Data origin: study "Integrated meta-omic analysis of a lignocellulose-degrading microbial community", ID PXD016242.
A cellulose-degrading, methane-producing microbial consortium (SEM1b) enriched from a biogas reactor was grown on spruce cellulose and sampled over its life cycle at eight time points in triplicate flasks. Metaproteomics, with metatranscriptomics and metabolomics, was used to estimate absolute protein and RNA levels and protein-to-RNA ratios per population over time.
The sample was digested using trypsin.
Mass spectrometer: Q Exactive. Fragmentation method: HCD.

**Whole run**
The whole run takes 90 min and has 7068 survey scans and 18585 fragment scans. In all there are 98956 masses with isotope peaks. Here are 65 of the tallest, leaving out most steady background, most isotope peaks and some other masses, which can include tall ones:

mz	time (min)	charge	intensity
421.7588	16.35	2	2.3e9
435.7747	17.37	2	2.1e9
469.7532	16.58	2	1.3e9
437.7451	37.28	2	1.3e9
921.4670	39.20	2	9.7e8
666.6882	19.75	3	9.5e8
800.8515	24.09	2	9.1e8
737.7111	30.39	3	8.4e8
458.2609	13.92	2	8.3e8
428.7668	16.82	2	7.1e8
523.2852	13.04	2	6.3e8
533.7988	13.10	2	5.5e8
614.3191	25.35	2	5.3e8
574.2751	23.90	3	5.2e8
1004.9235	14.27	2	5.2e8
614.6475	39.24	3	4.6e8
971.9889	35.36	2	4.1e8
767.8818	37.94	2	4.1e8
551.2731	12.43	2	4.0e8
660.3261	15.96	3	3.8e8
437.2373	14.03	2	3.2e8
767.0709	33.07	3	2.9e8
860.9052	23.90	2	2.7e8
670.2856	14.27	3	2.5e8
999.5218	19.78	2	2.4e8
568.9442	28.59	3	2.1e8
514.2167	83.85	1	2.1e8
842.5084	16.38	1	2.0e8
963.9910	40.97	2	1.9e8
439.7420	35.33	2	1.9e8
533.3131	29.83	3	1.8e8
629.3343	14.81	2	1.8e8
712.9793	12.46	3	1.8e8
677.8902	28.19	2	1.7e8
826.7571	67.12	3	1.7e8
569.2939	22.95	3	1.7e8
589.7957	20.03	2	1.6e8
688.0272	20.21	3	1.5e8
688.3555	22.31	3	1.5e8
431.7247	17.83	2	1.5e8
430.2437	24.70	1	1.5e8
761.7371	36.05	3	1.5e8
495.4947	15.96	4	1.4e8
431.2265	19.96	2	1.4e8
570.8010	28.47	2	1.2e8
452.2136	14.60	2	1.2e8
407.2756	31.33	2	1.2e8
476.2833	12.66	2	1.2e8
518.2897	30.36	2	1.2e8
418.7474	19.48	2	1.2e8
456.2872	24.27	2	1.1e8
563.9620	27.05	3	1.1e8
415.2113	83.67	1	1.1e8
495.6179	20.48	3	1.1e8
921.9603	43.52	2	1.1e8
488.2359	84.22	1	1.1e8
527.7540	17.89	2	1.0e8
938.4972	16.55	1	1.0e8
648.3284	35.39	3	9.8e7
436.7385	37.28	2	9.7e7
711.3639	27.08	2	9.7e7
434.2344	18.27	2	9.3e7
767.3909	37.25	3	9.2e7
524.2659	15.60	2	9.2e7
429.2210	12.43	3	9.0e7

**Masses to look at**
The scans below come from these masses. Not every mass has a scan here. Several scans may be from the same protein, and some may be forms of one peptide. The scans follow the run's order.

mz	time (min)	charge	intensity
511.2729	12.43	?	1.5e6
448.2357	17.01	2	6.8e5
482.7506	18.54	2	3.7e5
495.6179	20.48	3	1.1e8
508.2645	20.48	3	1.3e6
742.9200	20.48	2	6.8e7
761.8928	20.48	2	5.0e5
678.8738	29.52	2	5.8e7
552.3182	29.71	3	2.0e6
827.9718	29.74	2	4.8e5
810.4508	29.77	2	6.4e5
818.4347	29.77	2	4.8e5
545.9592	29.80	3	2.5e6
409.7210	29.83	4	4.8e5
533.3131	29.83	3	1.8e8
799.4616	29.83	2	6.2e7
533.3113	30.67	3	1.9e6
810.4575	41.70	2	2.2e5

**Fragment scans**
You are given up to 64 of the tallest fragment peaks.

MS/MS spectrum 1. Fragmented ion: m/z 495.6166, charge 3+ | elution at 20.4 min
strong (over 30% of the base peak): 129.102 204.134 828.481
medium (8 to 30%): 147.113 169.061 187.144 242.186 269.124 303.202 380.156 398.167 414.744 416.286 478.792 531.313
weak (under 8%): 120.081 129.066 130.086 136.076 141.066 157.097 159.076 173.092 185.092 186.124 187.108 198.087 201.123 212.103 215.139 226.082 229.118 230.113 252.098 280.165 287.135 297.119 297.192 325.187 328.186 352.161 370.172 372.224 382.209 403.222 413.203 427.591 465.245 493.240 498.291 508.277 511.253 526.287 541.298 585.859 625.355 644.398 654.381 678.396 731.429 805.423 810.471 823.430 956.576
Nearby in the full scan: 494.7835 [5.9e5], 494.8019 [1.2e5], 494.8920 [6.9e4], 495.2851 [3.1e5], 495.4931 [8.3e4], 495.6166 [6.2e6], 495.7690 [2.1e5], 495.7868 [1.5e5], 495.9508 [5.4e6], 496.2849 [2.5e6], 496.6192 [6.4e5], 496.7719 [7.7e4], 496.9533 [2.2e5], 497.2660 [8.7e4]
Peak identities:
129.10,y_1-H2O
828.48,y_8
204.13,y_2
169.06,b_2-H2O
531.31,y_5
303.20,y_3
414.74,y_8++
398.17,b_5-H2O
478.79,y_9++
187.14,int TL-CO
416.29,y_4
147.11,y_1
242.19,int LK
297.12,b_4-H2O
413.20,int PSID
229.12,int ID
731.43,y_7
186.12,y_2-H2O
201.12,int SI
585.86,y_11++
526.29,int PSIDL
130.09,y_1-NH3
212.10,int GAT-H2O
230.11,int GAT
215.14,int TL
625.36,int PSIDLV
644.40,y_6
129.07,int GA
185.09,int PS
810.47,y_8-H2O
823.43,b_9-H2O
173.09,int AT
956.58,y_9
157.10,int VG
287.14,int GGAT
511.25,b_6-H2O
328.19,int DLV
187.11,y_2-NH3
678.40,y_14++
159.08,a_2
226.08,b_3-H2O
What it could be:
#1 EGGATLKPSIDLVGK (high, 99%)
From: Alkyl hydroperoxide reductase C (Cthe_1965, A3DGV4, Acetivibrio thermocellus)

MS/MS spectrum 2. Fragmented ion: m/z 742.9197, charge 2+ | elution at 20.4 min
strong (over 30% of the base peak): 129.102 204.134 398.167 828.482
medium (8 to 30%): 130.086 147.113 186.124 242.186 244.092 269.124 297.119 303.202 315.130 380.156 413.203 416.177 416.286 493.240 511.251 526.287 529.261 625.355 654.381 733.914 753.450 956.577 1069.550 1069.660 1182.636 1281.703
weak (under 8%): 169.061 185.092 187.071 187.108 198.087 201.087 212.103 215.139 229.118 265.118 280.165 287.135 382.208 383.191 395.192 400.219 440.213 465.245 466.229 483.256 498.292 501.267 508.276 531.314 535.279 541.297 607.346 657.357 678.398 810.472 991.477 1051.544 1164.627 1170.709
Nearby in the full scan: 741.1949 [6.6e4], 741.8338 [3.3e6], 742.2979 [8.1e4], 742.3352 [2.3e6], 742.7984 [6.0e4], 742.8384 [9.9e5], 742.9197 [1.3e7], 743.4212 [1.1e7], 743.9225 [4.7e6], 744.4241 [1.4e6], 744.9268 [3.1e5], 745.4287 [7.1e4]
Same neutral mass as scan 1, at another charge and at about the same time. The peaks in common include that scan's y_1, y_2, y_3, y_4, y_5, y_8, y_9 and y_14++.
Peak identities:
204.13,y_2
828.48,y_8
129.10,y_1-H2O
398.17,b_5-H2O
303.20,y_3
956.58,y_9
511.25,b_6-H2O
147.11,y_1
733.91,prec-H2O++
1069.55,b_11
186.12,y_2-H2O
413.20,int PSID
416.29,y_4
526.29,int PSIDL
130.09,y_1-NH3
416.18,b_5
1069.66,y_10
625.36,int PSIDLV
244.09,b_3
1182.64,b_12
242.19,int LK
529.26,b_6
297.12,b_4-H2O
315.13,b_4
1281.70,b_13
287.14,a_4
1051.54,b_11-H2O
657.36,b_7
169.06,b_2-H2O
1170.71,y_11
501.27,a_6
187.11,y_2-NH3
678.40,y_14++
535.28,b_11++
531.31,y_5
810.47,y_8-H2O
215.14,int TL
185.09,int PS
187.07,b_2
229.12,int ID
1164.63,b_12-H2O
What it could be:
#1 EGGATLKPSIDLVGK (high, 99%)
From: Alkyl hydroperoxide reductase C (Cthe_1965, A3DGV4, Acetivibrio thermocellus)

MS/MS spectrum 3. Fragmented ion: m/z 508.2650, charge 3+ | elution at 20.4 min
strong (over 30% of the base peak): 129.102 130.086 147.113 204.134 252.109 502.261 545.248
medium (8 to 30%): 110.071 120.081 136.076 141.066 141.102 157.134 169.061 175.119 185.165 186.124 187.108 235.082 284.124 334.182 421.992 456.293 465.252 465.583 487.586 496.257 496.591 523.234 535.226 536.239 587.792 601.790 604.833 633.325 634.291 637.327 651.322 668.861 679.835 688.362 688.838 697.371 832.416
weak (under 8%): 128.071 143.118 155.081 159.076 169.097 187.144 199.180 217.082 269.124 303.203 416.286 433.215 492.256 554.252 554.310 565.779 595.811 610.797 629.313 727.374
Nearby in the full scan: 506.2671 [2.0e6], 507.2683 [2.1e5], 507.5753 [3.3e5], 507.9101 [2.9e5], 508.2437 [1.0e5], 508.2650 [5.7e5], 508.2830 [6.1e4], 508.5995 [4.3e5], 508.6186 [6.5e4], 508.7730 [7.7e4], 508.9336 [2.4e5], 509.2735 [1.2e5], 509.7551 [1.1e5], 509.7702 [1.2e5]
Compared with scan 1, this peptide measures about 37.95 Da heavier. Shared peaks include that scan's y_1, y_2, y_3 and y_4. Moved by the same mass, divided by the ion's charge: scan 1's y_11++ to 604.83, y_14++ to 697.37.
Peak identities:
502.26,prec-H2O+++
129.10,y_1-H2O
545.25,b_11-H2O++
130.09,y_1-NH3
147.11,y_1
204.13,y_2
688.84,b_14++
601.79,b_12-H2O++
697.37,y_14++
679.84,b_14-H2O++
169.06,b_2-H2O
186.12,y_2-H2O
604.83,y_11++
651.32,b_13-H2O++
187.11,y_2-NH3
688.36,y_14-H2O++
465.58,y_14+++ iso1
465.25,y_14+++
668.86,y_13++
610.80,b_12++
554.31,y_10++
303.20,y_3
159.08,a_2
554.25,b_11++
416.29,y_4
What it could be:
#1 EGGATLKPSIDLVGK with a calcium ion in place of two protons (+37.947 Da); the site is not settled (fairly high, 90%)
From: Alkyl hydroperoxide reductase C (Cthe_1965, A3DGV4, Acetivibrio thermocellus)

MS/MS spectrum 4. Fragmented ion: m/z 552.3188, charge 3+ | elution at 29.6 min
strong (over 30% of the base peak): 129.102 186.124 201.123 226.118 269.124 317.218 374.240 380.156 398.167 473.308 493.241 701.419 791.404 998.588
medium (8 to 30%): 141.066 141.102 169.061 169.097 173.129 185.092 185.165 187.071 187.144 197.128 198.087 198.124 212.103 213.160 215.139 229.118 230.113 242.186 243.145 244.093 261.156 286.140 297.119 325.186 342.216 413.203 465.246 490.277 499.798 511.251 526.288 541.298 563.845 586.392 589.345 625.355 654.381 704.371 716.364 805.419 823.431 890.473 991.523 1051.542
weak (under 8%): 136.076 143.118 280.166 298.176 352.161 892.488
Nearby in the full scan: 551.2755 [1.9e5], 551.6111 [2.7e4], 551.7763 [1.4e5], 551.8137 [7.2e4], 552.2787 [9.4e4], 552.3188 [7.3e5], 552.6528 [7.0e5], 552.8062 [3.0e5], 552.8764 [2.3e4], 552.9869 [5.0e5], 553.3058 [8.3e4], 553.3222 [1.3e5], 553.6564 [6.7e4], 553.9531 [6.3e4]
Against scan 1, this peptide measures about 170.11 Da heavier. Moved by the same mass: scan 1's y_1 to 317.22 (y_2 here), y_2 to 374.24 (y_3 here), y_3 to 473.31 (y_4 here), y_4 to 586.39 (y_5 here), y_5 to 701.42 (y_6 here).
Peak identities:
374.24,y_3
473.31,y_4
398.17,b_5-H2O
701.42,y_6
998.59,y_9
317.22,y_2
169.06,b_2-H2O
1051.54,b_11-H2O
413.20,int PSID
586.39,y_5
823.43,b_9-H2O
297.12,b_4-H2O
563.85,y_10++
511.25,b_6-H2O
526.29,int PSIDL
499.80,y_9++
212.10,int GAT-H2O
230.11,int GAT
244.09,b_3
342.22,int VGK(cam)
625.36,int PSIDLV
187.07,b_2
280.17,int PSI-H2O
298.18,int PSI
What it could be:
#1 EGGATLKPSIDLVGK(cam)I (medium, 75%)
From: Alkyl hydroperoxide reductase C (Cthe_1965, A3DGV4, Acetivibrio thermocellus), if the peptide is right

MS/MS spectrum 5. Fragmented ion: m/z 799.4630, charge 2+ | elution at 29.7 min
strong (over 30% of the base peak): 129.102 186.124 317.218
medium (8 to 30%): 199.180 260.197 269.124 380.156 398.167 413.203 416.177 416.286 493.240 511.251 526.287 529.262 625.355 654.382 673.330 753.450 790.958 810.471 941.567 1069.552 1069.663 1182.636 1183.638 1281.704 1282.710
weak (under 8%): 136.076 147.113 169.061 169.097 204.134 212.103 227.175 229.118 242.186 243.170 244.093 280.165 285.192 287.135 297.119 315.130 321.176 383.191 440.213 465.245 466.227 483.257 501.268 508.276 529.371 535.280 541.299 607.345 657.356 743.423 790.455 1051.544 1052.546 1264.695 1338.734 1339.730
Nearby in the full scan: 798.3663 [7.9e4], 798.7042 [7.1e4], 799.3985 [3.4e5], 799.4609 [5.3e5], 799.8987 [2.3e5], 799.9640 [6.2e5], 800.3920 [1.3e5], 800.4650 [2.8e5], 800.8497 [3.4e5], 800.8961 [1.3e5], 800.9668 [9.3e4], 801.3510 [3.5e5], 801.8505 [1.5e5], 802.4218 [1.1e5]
Compared with scan 1, the neutral mass is about 113.08 Da heavier. Shifted by that mass: that scan's y_1 to 260.20 (y_2 here), y_2 to 317.22 (y_3 here), y_3 to 416.29 (y_4 here), y_4 to 529.37 (y_5 here), y_8 to 941.57 (y_9 here).
Peak identities:
317.22,y_3
941.57,y_9
398.17,b_5-H2O
511.25,b_6-H2O
260.20,y_2
1069.55,b_11
526.29,int PSIDL
790.96,prec-H2O++ iso1
1282.71,b_13 iso1
413.20,int PSID
416.18,b_5
1183.64,b_12 iso1
1281.70,b_13
625.36,int PSIDLV
529.26,b_6
1069.66,y_10
1182.64,b_12
416.29,y_4
297.12,b_4-H2O
315.13,b_4
242.19,y_2-H2O
244.09,b_3
657.36,b_7
790.46,prec-H2O++
285.19,int VGK
1339.73,b_14 iso1
529.37,y_5
287.14,a_4
501.27,a_6
535.28,b_11++
1052.55,b_11-H2O iso1
243.17,y_2-NH3
169.06,b_2-H2O
1338.73,b_14
1051.54,b_11-H2O
What it could be:
#1 EGGATLKPSIDLVGKI (high, 99%)
From: Alkyl hydroperoxide reductase C (Cthe_1965, A3DGV4, Acetivibrio thermocellus)

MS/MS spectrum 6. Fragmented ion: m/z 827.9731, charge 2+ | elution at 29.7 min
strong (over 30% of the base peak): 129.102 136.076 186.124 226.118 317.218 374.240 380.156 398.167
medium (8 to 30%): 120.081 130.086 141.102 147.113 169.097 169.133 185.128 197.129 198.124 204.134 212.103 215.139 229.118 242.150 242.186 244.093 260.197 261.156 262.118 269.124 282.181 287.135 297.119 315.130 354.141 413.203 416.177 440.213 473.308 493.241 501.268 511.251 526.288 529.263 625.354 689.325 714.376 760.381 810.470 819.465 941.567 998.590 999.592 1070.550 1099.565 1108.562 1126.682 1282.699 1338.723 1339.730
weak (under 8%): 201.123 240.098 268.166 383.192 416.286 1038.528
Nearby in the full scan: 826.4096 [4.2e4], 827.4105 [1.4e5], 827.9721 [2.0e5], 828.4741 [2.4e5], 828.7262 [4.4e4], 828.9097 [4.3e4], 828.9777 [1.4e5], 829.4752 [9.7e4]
Compared with scan 5, the neutral mass is about 57.02 Da heavier. The peaks in common include that scan's b_3, b_4, b_5, b_6, y_2, y_3, y_4 and y_9. Moved by the same mass: scan 5's b_7 to 714.38, b_13 to 1338.72, y_10 to 1126.68.
Peak identities:
317.22,y_3
398.17,b_5-H2O
511.25,b_6-H2O
941.57,y_9
526.29,int PSIDL
413.20,int PSID
260.20,y_2
416.18,b_5
529.26,b_6
819.47,prec-NH3++
1126.68,y_10
625.35,int PSIDLV
1108.56,b_11-H2O
297.12,b_4-H2O
244.09,b_3
315.13,b_4
501.27,a_6
242.19,y_2-H2O
714.38,b_7
1338.72,b_13
287.14,a_4
416.29,y_4
What it could be:
#1 EGGATLK(cam)PSIDLVGKI (medium, 75%)
From: Alkyl hydroperoxide reductase C (Cthe_1965, A3DGV4, Acetivibrio thermocellus), if the peptide is right

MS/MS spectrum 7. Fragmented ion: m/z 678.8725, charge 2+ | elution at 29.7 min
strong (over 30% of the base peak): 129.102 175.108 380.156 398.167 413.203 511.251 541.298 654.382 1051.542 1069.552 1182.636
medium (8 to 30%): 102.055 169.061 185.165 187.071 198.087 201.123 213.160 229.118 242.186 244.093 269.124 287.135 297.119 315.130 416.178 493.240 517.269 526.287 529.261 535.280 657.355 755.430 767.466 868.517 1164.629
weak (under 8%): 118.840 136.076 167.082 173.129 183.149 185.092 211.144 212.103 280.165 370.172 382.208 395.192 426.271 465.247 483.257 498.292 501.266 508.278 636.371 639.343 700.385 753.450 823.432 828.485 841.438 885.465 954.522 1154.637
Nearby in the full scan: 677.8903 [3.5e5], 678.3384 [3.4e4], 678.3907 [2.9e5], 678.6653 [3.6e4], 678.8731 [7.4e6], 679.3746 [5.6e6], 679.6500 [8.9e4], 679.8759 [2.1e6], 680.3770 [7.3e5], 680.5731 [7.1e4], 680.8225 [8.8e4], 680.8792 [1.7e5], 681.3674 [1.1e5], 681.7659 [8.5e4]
Against scan 2, this peptide measures about 128.09 Da lighter. The peaks in common include that scan's b_3, b_4, b_5, b_6, b_7, b_11, b_11++ and b_12. Moved by the same mass: scan 2's y_3 to 175.11 (y_2 here), y_8 to 700.39 (y_7 here), y_9 to 828.49 (y_8 here).
Peak identities:
1069.55,b_11
175.11,y_2
398.17,b_5-H2O
413.20,int PSID
1051.54,b_11-H2O
1182.64,b_12
511.25,b_6-H2O
526.29,int PSIDL
201.12,int SI
229.12,int ID
297.12,b_4-H2O
535.28,b_11++
185.17,int LV-CO
657.36,b_7
529.26,b_6
244.09,b_3
169.06,b_2-H2O
416.18,b_5
287.14,a_4
213.16,int LV
315.13,b_4
1164.63,b_12-H2O
242.19,int LK
102.06,a_1
187.07,b_2
185.09,int PS
173.13,int SI-CO
823.43,b_9-H2O
501.27,a_6
498.29,y_5-H2O
639.34,b_7-H2O
426.27,int LKPS
167.08,int PS-H2O
1154.64,a_12
828.49,y_8
700.39,y_7
954.52,b_10
841.44,b_9
What it could be:
#1 EGGATLKPSIDLVG (high, 99%)
From: Alkyl hydroperoxide reductase C (Cthe_1965, A3DGV4, Acetivibrio thermocellus)

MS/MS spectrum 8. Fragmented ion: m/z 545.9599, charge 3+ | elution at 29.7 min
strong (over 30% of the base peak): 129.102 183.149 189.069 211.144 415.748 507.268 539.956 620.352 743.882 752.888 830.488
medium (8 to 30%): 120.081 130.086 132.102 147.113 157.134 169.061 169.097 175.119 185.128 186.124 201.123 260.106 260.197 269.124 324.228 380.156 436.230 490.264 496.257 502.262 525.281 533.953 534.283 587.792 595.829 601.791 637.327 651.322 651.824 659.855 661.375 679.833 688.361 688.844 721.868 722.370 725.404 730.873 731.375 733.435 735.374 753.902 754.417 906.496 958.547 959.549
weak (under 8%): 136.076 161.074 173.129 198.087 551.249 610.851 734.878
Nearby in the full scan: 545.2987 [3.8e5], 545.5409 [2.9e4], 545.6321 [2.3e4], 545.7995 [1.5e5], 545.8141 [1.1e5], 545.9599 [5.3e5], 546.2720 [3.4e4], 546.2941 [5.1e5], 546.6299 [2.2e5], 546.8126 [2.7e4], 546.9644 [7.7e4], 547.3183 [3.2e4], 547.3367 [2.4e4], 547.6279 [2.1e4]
Against scan 3, the neutral mass is about 113.08 Da heavier. Shared peaks include that scan's b_14++. Moved by the same mass, divided by the ion's charge: that scan's y_1 to 260.20 (y_2 here), y_10++ to 610.85 (y_11++ here), y_11++ to 661.38 (y_12++ here), y_13++ to 725.40 (y_14++ here).
Peak identities:
539.96,prec-H2O+++
752.89,b_15++
743.88,b_15-H2O++
132.10,y_1
679.83,b_14-H2O++
169.06,b_2-H2O
688.84,b_14++
725.40,y_14++
661.38,y_12++
651.82,b_13-H2O++ iso1
601.79,b_12-H2O++
260.20,y_2
754.42,b_8
651.32,b_13-H2O++
490.26,y_9++
610.85,y_11++
What it could be:
#1 EGGATLKPSIDLVGKI plus a calcium ion in place of two protons (+37.947 Da), site not determined (fairly high, 90%)
From: Alkyl hydroperoxide reductase C (Cthe_1965, A3DGV4, Acetivibrio thermocellus)

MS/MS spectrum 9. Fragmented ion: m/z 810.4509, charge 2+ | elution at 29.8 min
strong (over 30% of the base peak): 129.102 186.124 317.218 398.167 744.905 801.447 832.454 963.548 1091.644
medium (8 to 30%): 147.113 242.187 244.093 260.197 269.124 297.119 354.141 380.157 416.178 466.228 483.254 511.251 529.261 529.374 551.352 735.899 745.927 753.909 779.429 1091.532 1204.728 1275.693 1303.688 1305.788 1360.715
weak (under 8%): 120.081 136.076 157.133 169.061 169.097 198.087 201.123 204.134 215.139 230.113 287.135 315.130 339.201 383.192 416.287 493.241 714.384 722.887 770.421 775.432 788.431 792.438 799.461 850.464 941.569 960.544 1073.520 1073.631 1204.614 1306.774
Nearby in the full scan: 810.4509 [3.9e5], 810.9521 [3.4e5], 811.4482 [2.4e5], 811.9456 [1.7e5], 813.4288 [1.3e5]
Against scan 5, the neutral mass is about 21.98 Da heavier. Shared peaks include scan 5's b_3, b_4, b_5, b_6, y_2, y_3, y_4 and y_5. Shifted by that mass: scan 5's b_11 to 1091.53, b_12 to 1204.61, b_13 to 1303.69, b_14 to 1360.72, y_9 to 963.55.
Peak identities:
963.55,y_9
744.91,b_15++
186.12,int GK
317.22,y_3
801.45,prec-H2O++
398.17,b_5-H2O
1091.64,y_10
260.20,y_2
511.25,b_6-H2O
1303.69,b_13
1091.53,b_11
735.90,b_15-H2O++
1275.69,a_13
1360.72,b_14
416.18,b_5
1204.73,y_11
529.37,y_5
297.12,b_4-H2O
745.93,y_15++
244.09,b_3
529.26,b_6
242.19,y_2-H2O
315.13,b_4
416.29,y_4
1073.63,y_10-H2O
287.14,a_4
1204.61,b_12
169.06,b_2-H2O
215.14,int TL
230.11,int GAT
1073.52,b_11-H2O
201.12,int SI
What it could be:
#1 EGGATLKPSIDLVGKI with a sodium ion in place of a proton (+21.982 Da) (unlocalised) (fairly high, 90%)
From: Alkyl hydroperoxide reductase C (Cthe_1965, A3DGV4, Acetivibrio thermocellus)

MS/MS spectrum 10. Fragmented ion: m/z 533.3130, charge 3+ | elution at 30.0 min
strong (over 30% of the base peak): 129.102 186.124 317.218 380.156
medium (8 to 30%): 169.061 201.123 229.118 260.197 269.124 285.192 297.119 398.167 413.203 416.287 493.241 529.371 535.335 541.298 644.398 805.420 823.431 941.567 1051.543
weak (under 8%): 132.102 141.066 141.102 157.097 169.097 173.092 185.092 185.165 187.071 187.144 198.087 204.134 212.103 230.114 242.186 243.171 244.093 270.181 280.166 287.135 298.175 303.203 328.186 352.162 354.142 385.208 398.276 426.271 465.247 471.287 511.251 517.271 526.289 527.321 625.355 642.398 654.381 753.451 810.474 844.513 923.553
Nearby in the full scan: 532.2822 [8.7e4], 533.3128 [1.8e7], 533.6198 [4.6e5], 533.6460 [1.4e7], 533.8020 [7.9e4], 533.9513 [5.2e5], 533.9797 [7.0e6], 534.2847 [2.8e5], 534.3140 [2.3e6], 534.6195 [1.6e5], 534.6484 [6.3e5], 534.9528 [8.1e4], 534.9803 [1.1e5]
The same neutral mass as scan 5, at another charge and at about the same time. Recurring here: scan 5's b_3, y_2, y_3, y_4, y_5 and y_9.
Peak identities:
317.22,y_3
398.17,b_5-H2O
416.29,y_4
941.57,y_9
644.40,y_6
169.06,b_2-H2O
413.20,int PSID
260.20,y_2
823.43,b_9-H2O
297.12,b_4-H2O
1051.54,b_11-H2O
529.37,y_5
285.19,int VGK
535.34,y_10++
242.19,y_2-H2O
526.29,int PSIDL
625.36,int PSIDLV
511.25,b_6-H2O
471.29,y_9++
328.19,int DLV
844.51,y_8
426.27,int LKPS
187.07,b_2
212.10,int GAT-H2O
642.40,y_12++
298.18,int PSI
398.28,y_4-H2O
923.55,y_9-H2O
132.10,y_1
243.17,y_2-NH3
230.11,int GAT
280.17,int PSI-H2O
270.18,int LVG
287.14,int GGAT
385.21,int DLVG
244.09,b_3
What it could be:
#1 EGGATLKPSIDLVGKI (high, 99%)
From: Alkyl hydroperoxide reductase C (Cthe_1965, A3DGV4, Acetivibrio thermocellus)

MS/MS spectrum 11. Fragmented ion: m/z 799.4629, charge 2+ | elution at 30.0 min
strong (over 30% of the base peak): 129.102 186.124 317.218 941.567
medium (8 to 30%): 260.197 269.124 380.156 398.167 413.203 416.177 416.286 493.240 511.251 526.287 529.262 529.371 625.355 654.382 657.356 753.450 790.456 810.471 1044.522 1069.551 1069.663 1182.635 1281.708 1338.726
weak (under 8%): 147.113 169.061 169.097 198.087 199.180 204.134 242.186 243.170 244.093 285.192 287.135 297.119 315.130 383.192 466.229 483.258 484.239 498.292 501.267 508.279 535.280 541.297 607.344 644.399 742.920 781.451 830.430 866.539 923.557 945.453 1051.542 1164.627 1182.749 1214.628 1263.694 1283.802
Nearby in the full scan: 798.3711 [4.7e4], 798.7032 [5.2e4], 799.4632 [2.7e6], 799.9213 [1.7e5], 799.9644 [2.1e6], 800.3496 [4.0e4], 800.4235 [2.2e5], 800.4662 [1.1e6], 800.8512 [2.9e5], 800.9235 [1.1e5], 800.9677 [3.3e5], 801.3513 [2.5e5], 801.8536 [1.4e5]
Same precursor as scan 5 and at about the same time. Shared peaks include that scan's b_13, b_14, y_2, y_3, y_4, y_5, y_9 and y_10.
Peak identities:
186.12,int GK
317.22,y_3
941.57,y_9
398.17,b_5-H2O
511.25,b_6-H2O
260.20,y_2
1069.55,b_11
1281.71,b_13
1182.64,b_12
526.29,int PSIDL
1069.66,y_10
413.20,int PSID
625.36,int PSIDLV
790.46,prec-H2O++
416.29,y_4
529.26,b_6
416.18,b_5
1338.73,b_14
657.36,b_7
529.37,y_5
285.19,int VGK
242.19,y_2-H2O
315.13,b_4
535.28,b_11++
244.09,b_3
501.27,a_6
1263.69,b_13-H2O
297.12,b_4-H2O
287.14,a_4
1182.75,y_11
1164.63,b_12-H2O
1051.54,b_11-H2O
169.06,b_2-H2O
1283.80,y_12
243.17,y_2-NH3
923.56,y_9-H2O
644.40,y_6
What it could be:
#1 EGGATLKPSIDLVGKI (high, 99%)
From: Alkyl hydroperoxide reductase C (Cthe_1965, A3DGV4, Acetivibrio thermocellus)

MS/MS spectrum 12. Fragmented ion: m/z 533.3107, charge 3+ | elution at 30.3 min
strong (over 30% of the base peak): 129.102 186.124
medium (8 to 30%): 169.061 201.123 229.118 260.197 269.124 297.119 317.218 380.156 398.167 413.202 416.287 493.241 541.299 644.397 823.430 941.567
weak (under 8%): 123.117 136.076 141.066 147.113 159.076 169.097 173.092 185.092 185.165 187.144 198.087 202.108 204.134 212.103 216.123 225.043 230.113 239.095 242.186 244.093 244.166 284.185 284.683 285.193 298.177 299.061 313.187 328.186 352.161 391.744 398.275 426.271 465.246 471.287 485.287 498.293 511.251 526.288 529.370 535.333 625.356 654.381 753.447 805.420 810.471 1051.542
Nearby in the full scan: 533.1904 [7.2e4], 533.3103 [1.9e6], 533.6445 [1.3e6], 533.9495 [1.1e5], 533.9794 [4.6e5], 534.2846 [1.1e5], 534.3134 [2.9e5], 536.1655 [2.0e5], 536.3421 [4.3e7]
The same neutral mass as scan 11, at another charge and at about the same time. The peaks in common include that scan's b_3, y_2, y_3, y_4, y_5, y_6 and y_9.
Peak identities:
317.22,y_3
416.29,y_4
398.17,b_5-H2O
941.57,y_9
169.06,b_2-H2O
260.20,y_2
644.40,y_6
413.20,int PSID
297.12,b_4-H2O
823.43,b_9-H2O
529.37,y_5
526.29,int PSIDL
242.19,y_2-H2O
511.25,b_6-H2O
1051.54,b_11-H2O
426.27,int LKPS
285.19,int VGK
535.33,y_10++
212.10,int GAT-H2O
398.28,y_4-H2O
230.11,int GAT
471.29,y_9++
625.36,int PSIDLV
313.19,int KPS
244.09,b_3
328.19,int DLV
159.08,a_2
298.18,int PSI
What it could be:
#1 EGGATLKPSIDLVGKI (high, 99%)
From: Alkyl hydroperoxide reductase C (Cthe_1965, A3DGV4, Acetivibrio thermocellus)

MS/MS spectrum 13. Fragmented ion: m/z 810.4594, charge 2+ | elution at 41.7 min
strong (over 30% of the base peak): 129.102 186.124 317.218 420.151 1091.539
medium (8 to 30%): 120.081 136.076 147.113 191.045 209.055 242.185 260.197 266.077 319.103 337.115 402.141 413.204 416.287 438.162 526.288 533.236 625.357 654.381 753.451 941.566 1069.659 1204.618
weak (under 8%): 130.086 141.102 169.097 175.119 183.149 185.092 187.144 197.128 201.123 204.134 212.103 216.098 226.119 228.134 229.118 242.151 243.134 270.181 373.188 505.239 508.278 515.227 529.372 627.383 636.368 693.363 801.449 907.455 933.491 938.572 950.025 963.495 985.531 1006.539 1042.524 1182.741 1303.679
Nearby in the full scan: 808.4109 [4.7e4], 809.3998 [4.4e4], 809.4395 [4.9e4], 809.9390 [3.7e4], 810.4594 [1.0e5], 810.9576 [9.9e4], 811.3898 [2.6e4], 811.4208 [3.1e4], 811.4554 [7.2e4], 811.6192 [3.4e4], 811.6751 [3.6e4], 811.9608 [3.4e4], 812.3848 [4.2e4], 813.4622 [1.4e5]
Same precursor as scan 9, but 12 min later. A modification may sit on another residue here, which would move the fragments between the two sites. The peaks in common include scan 9's b_11, b_12, b_13, y_2, y_3, y_4 and y_5.
Peak identities:
186.12,int GK
420.15,b_5-H2O
317.22,y_3
1091.54,b_11
941.57,y_9
438.16,b_5
260.20,y_2
337.12,b_4
533.24,b_6-H2O
266.08,b_3
209.06,b_2
319.10,b_4-H2O
413.20,int PSID
242.19,y_2-H2O
1204.62,b_12
191.05,b_2-H2O
526.29,int PSIDL
625.36,int PSIDLV
1069.66,y_10
416.29,y_4
229.12,int ID
1303.68,b_13
529.37,y_5
801.45,prec-H2O++
185.09,int PS
201.12,int SI
270.18,int LVG
627.38,y_6-NH3
1182.74,y_11
What it could be:
#1 EGGATLKPSIDLVGKI, carrying a sodium ion in place of a proton (+21.982 Da) at an undetermined site (fairly high, 90%)
From: Alkyl hydroperoxide reductase C (Cthe_1965, A3DGV4, Acetivibrio thermocellus)

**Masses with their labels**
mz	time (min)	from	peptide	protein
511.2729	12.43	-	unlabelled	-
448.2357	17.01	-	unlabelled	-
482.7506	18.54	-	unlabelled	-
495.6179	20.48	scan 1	EGGATLKPSIDLVGK	Alkyl hydroperoxide reductase C (A3DGV4)
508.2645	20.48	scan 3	EGGATLKPSIDLVGK, carrying a calcium ion in place of two protons (+37.947 Da) at an undetermined site	Alkyl hydroperoxide reductase C (A3DGV4)
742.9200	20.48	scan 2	EGGATLKPSIDLVGK	Alkyl hydroperoxide reductase C (A3DGV4)
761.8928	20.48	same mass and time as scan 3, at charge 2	EGGATLKPSIDLVGK and a calcium ion in place of two protons (+37.947 Da), position not fixed by the fragments	Alkyl hydroperoxide reductase C (A3DGV4)
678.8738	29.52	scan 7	EGGATLKPSIDLVG	Alkyl hydroperoxide reductase C (A3DGV4)
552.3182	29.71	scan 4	EGGATLKPSIDLVGK(cam)I (uncertain)	Alkyl hydroperoxide reductase C (A3DGV4), if the peptide is right
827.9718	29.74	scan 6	EGGATLK(cam)PSIDLVGKI (uncertain)	Alkyl hydroperoxide reductase C (A3DGV4), if the peptide is right
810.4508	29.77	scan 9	EGGATLKPSIDLVGKI with a sodium ion in place of a proton (+21.982 Da) (unlocalised)	Alkyl hydroperoxide reductase C (A3DGV4)
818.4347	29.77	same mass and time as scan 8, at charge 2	EGGATLKPSIDLVGKI plus a calcium ion in place of two protons (+37.947 Da), site not determined	Alkyl hydroperoxide reductase C (A3DGV4)
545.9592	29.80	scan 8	EGGATLKPSIDLVGKI + a calcium ion in place of two protons (+37.947 Da) (site open)	Alkyl hydroperoxide reductase C (A3DGV4)
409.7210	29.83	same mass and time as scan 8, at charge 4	EGGATLKPSIDLVGKI with a calcium ion in place of two protons (+37.947 Da) (unlocalised)	Alkyl hydroperoxide reductase C (A3DGV4)
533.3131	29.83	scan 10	EGGATLKPSIDLVGKI	Alkyl hydroperoxide reductase C (A3DGV4)
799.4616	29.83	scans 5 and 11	EGGATLKPSIDLVGKI	Alkyl hydroperoxide reductase C (A3DGV4)
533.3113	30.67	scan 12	EGGATLKPSIDLVGKI	Alkyl hydroperoxide reductase C (A3DGV4)
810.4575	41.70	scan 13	EGGATLKPSIDLVGKI with a sodium ion in place of a proton (+21.982 Da) (unlocalised)	Alkyl hydroperoxide reductase C (A3DGV4)

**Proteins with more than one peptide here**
- Scans 1, 2, 3, 5, 7, 8, 9, 10, 11, 12 and 13: 3 peptides of Alkyl hydroperoxide reductase C (Cthe_1965, A3DGV4, Acetivibrio thermocellus). These scans cover residues 172-187 of its 187 residues. Scans 4 and 6 may belong here too.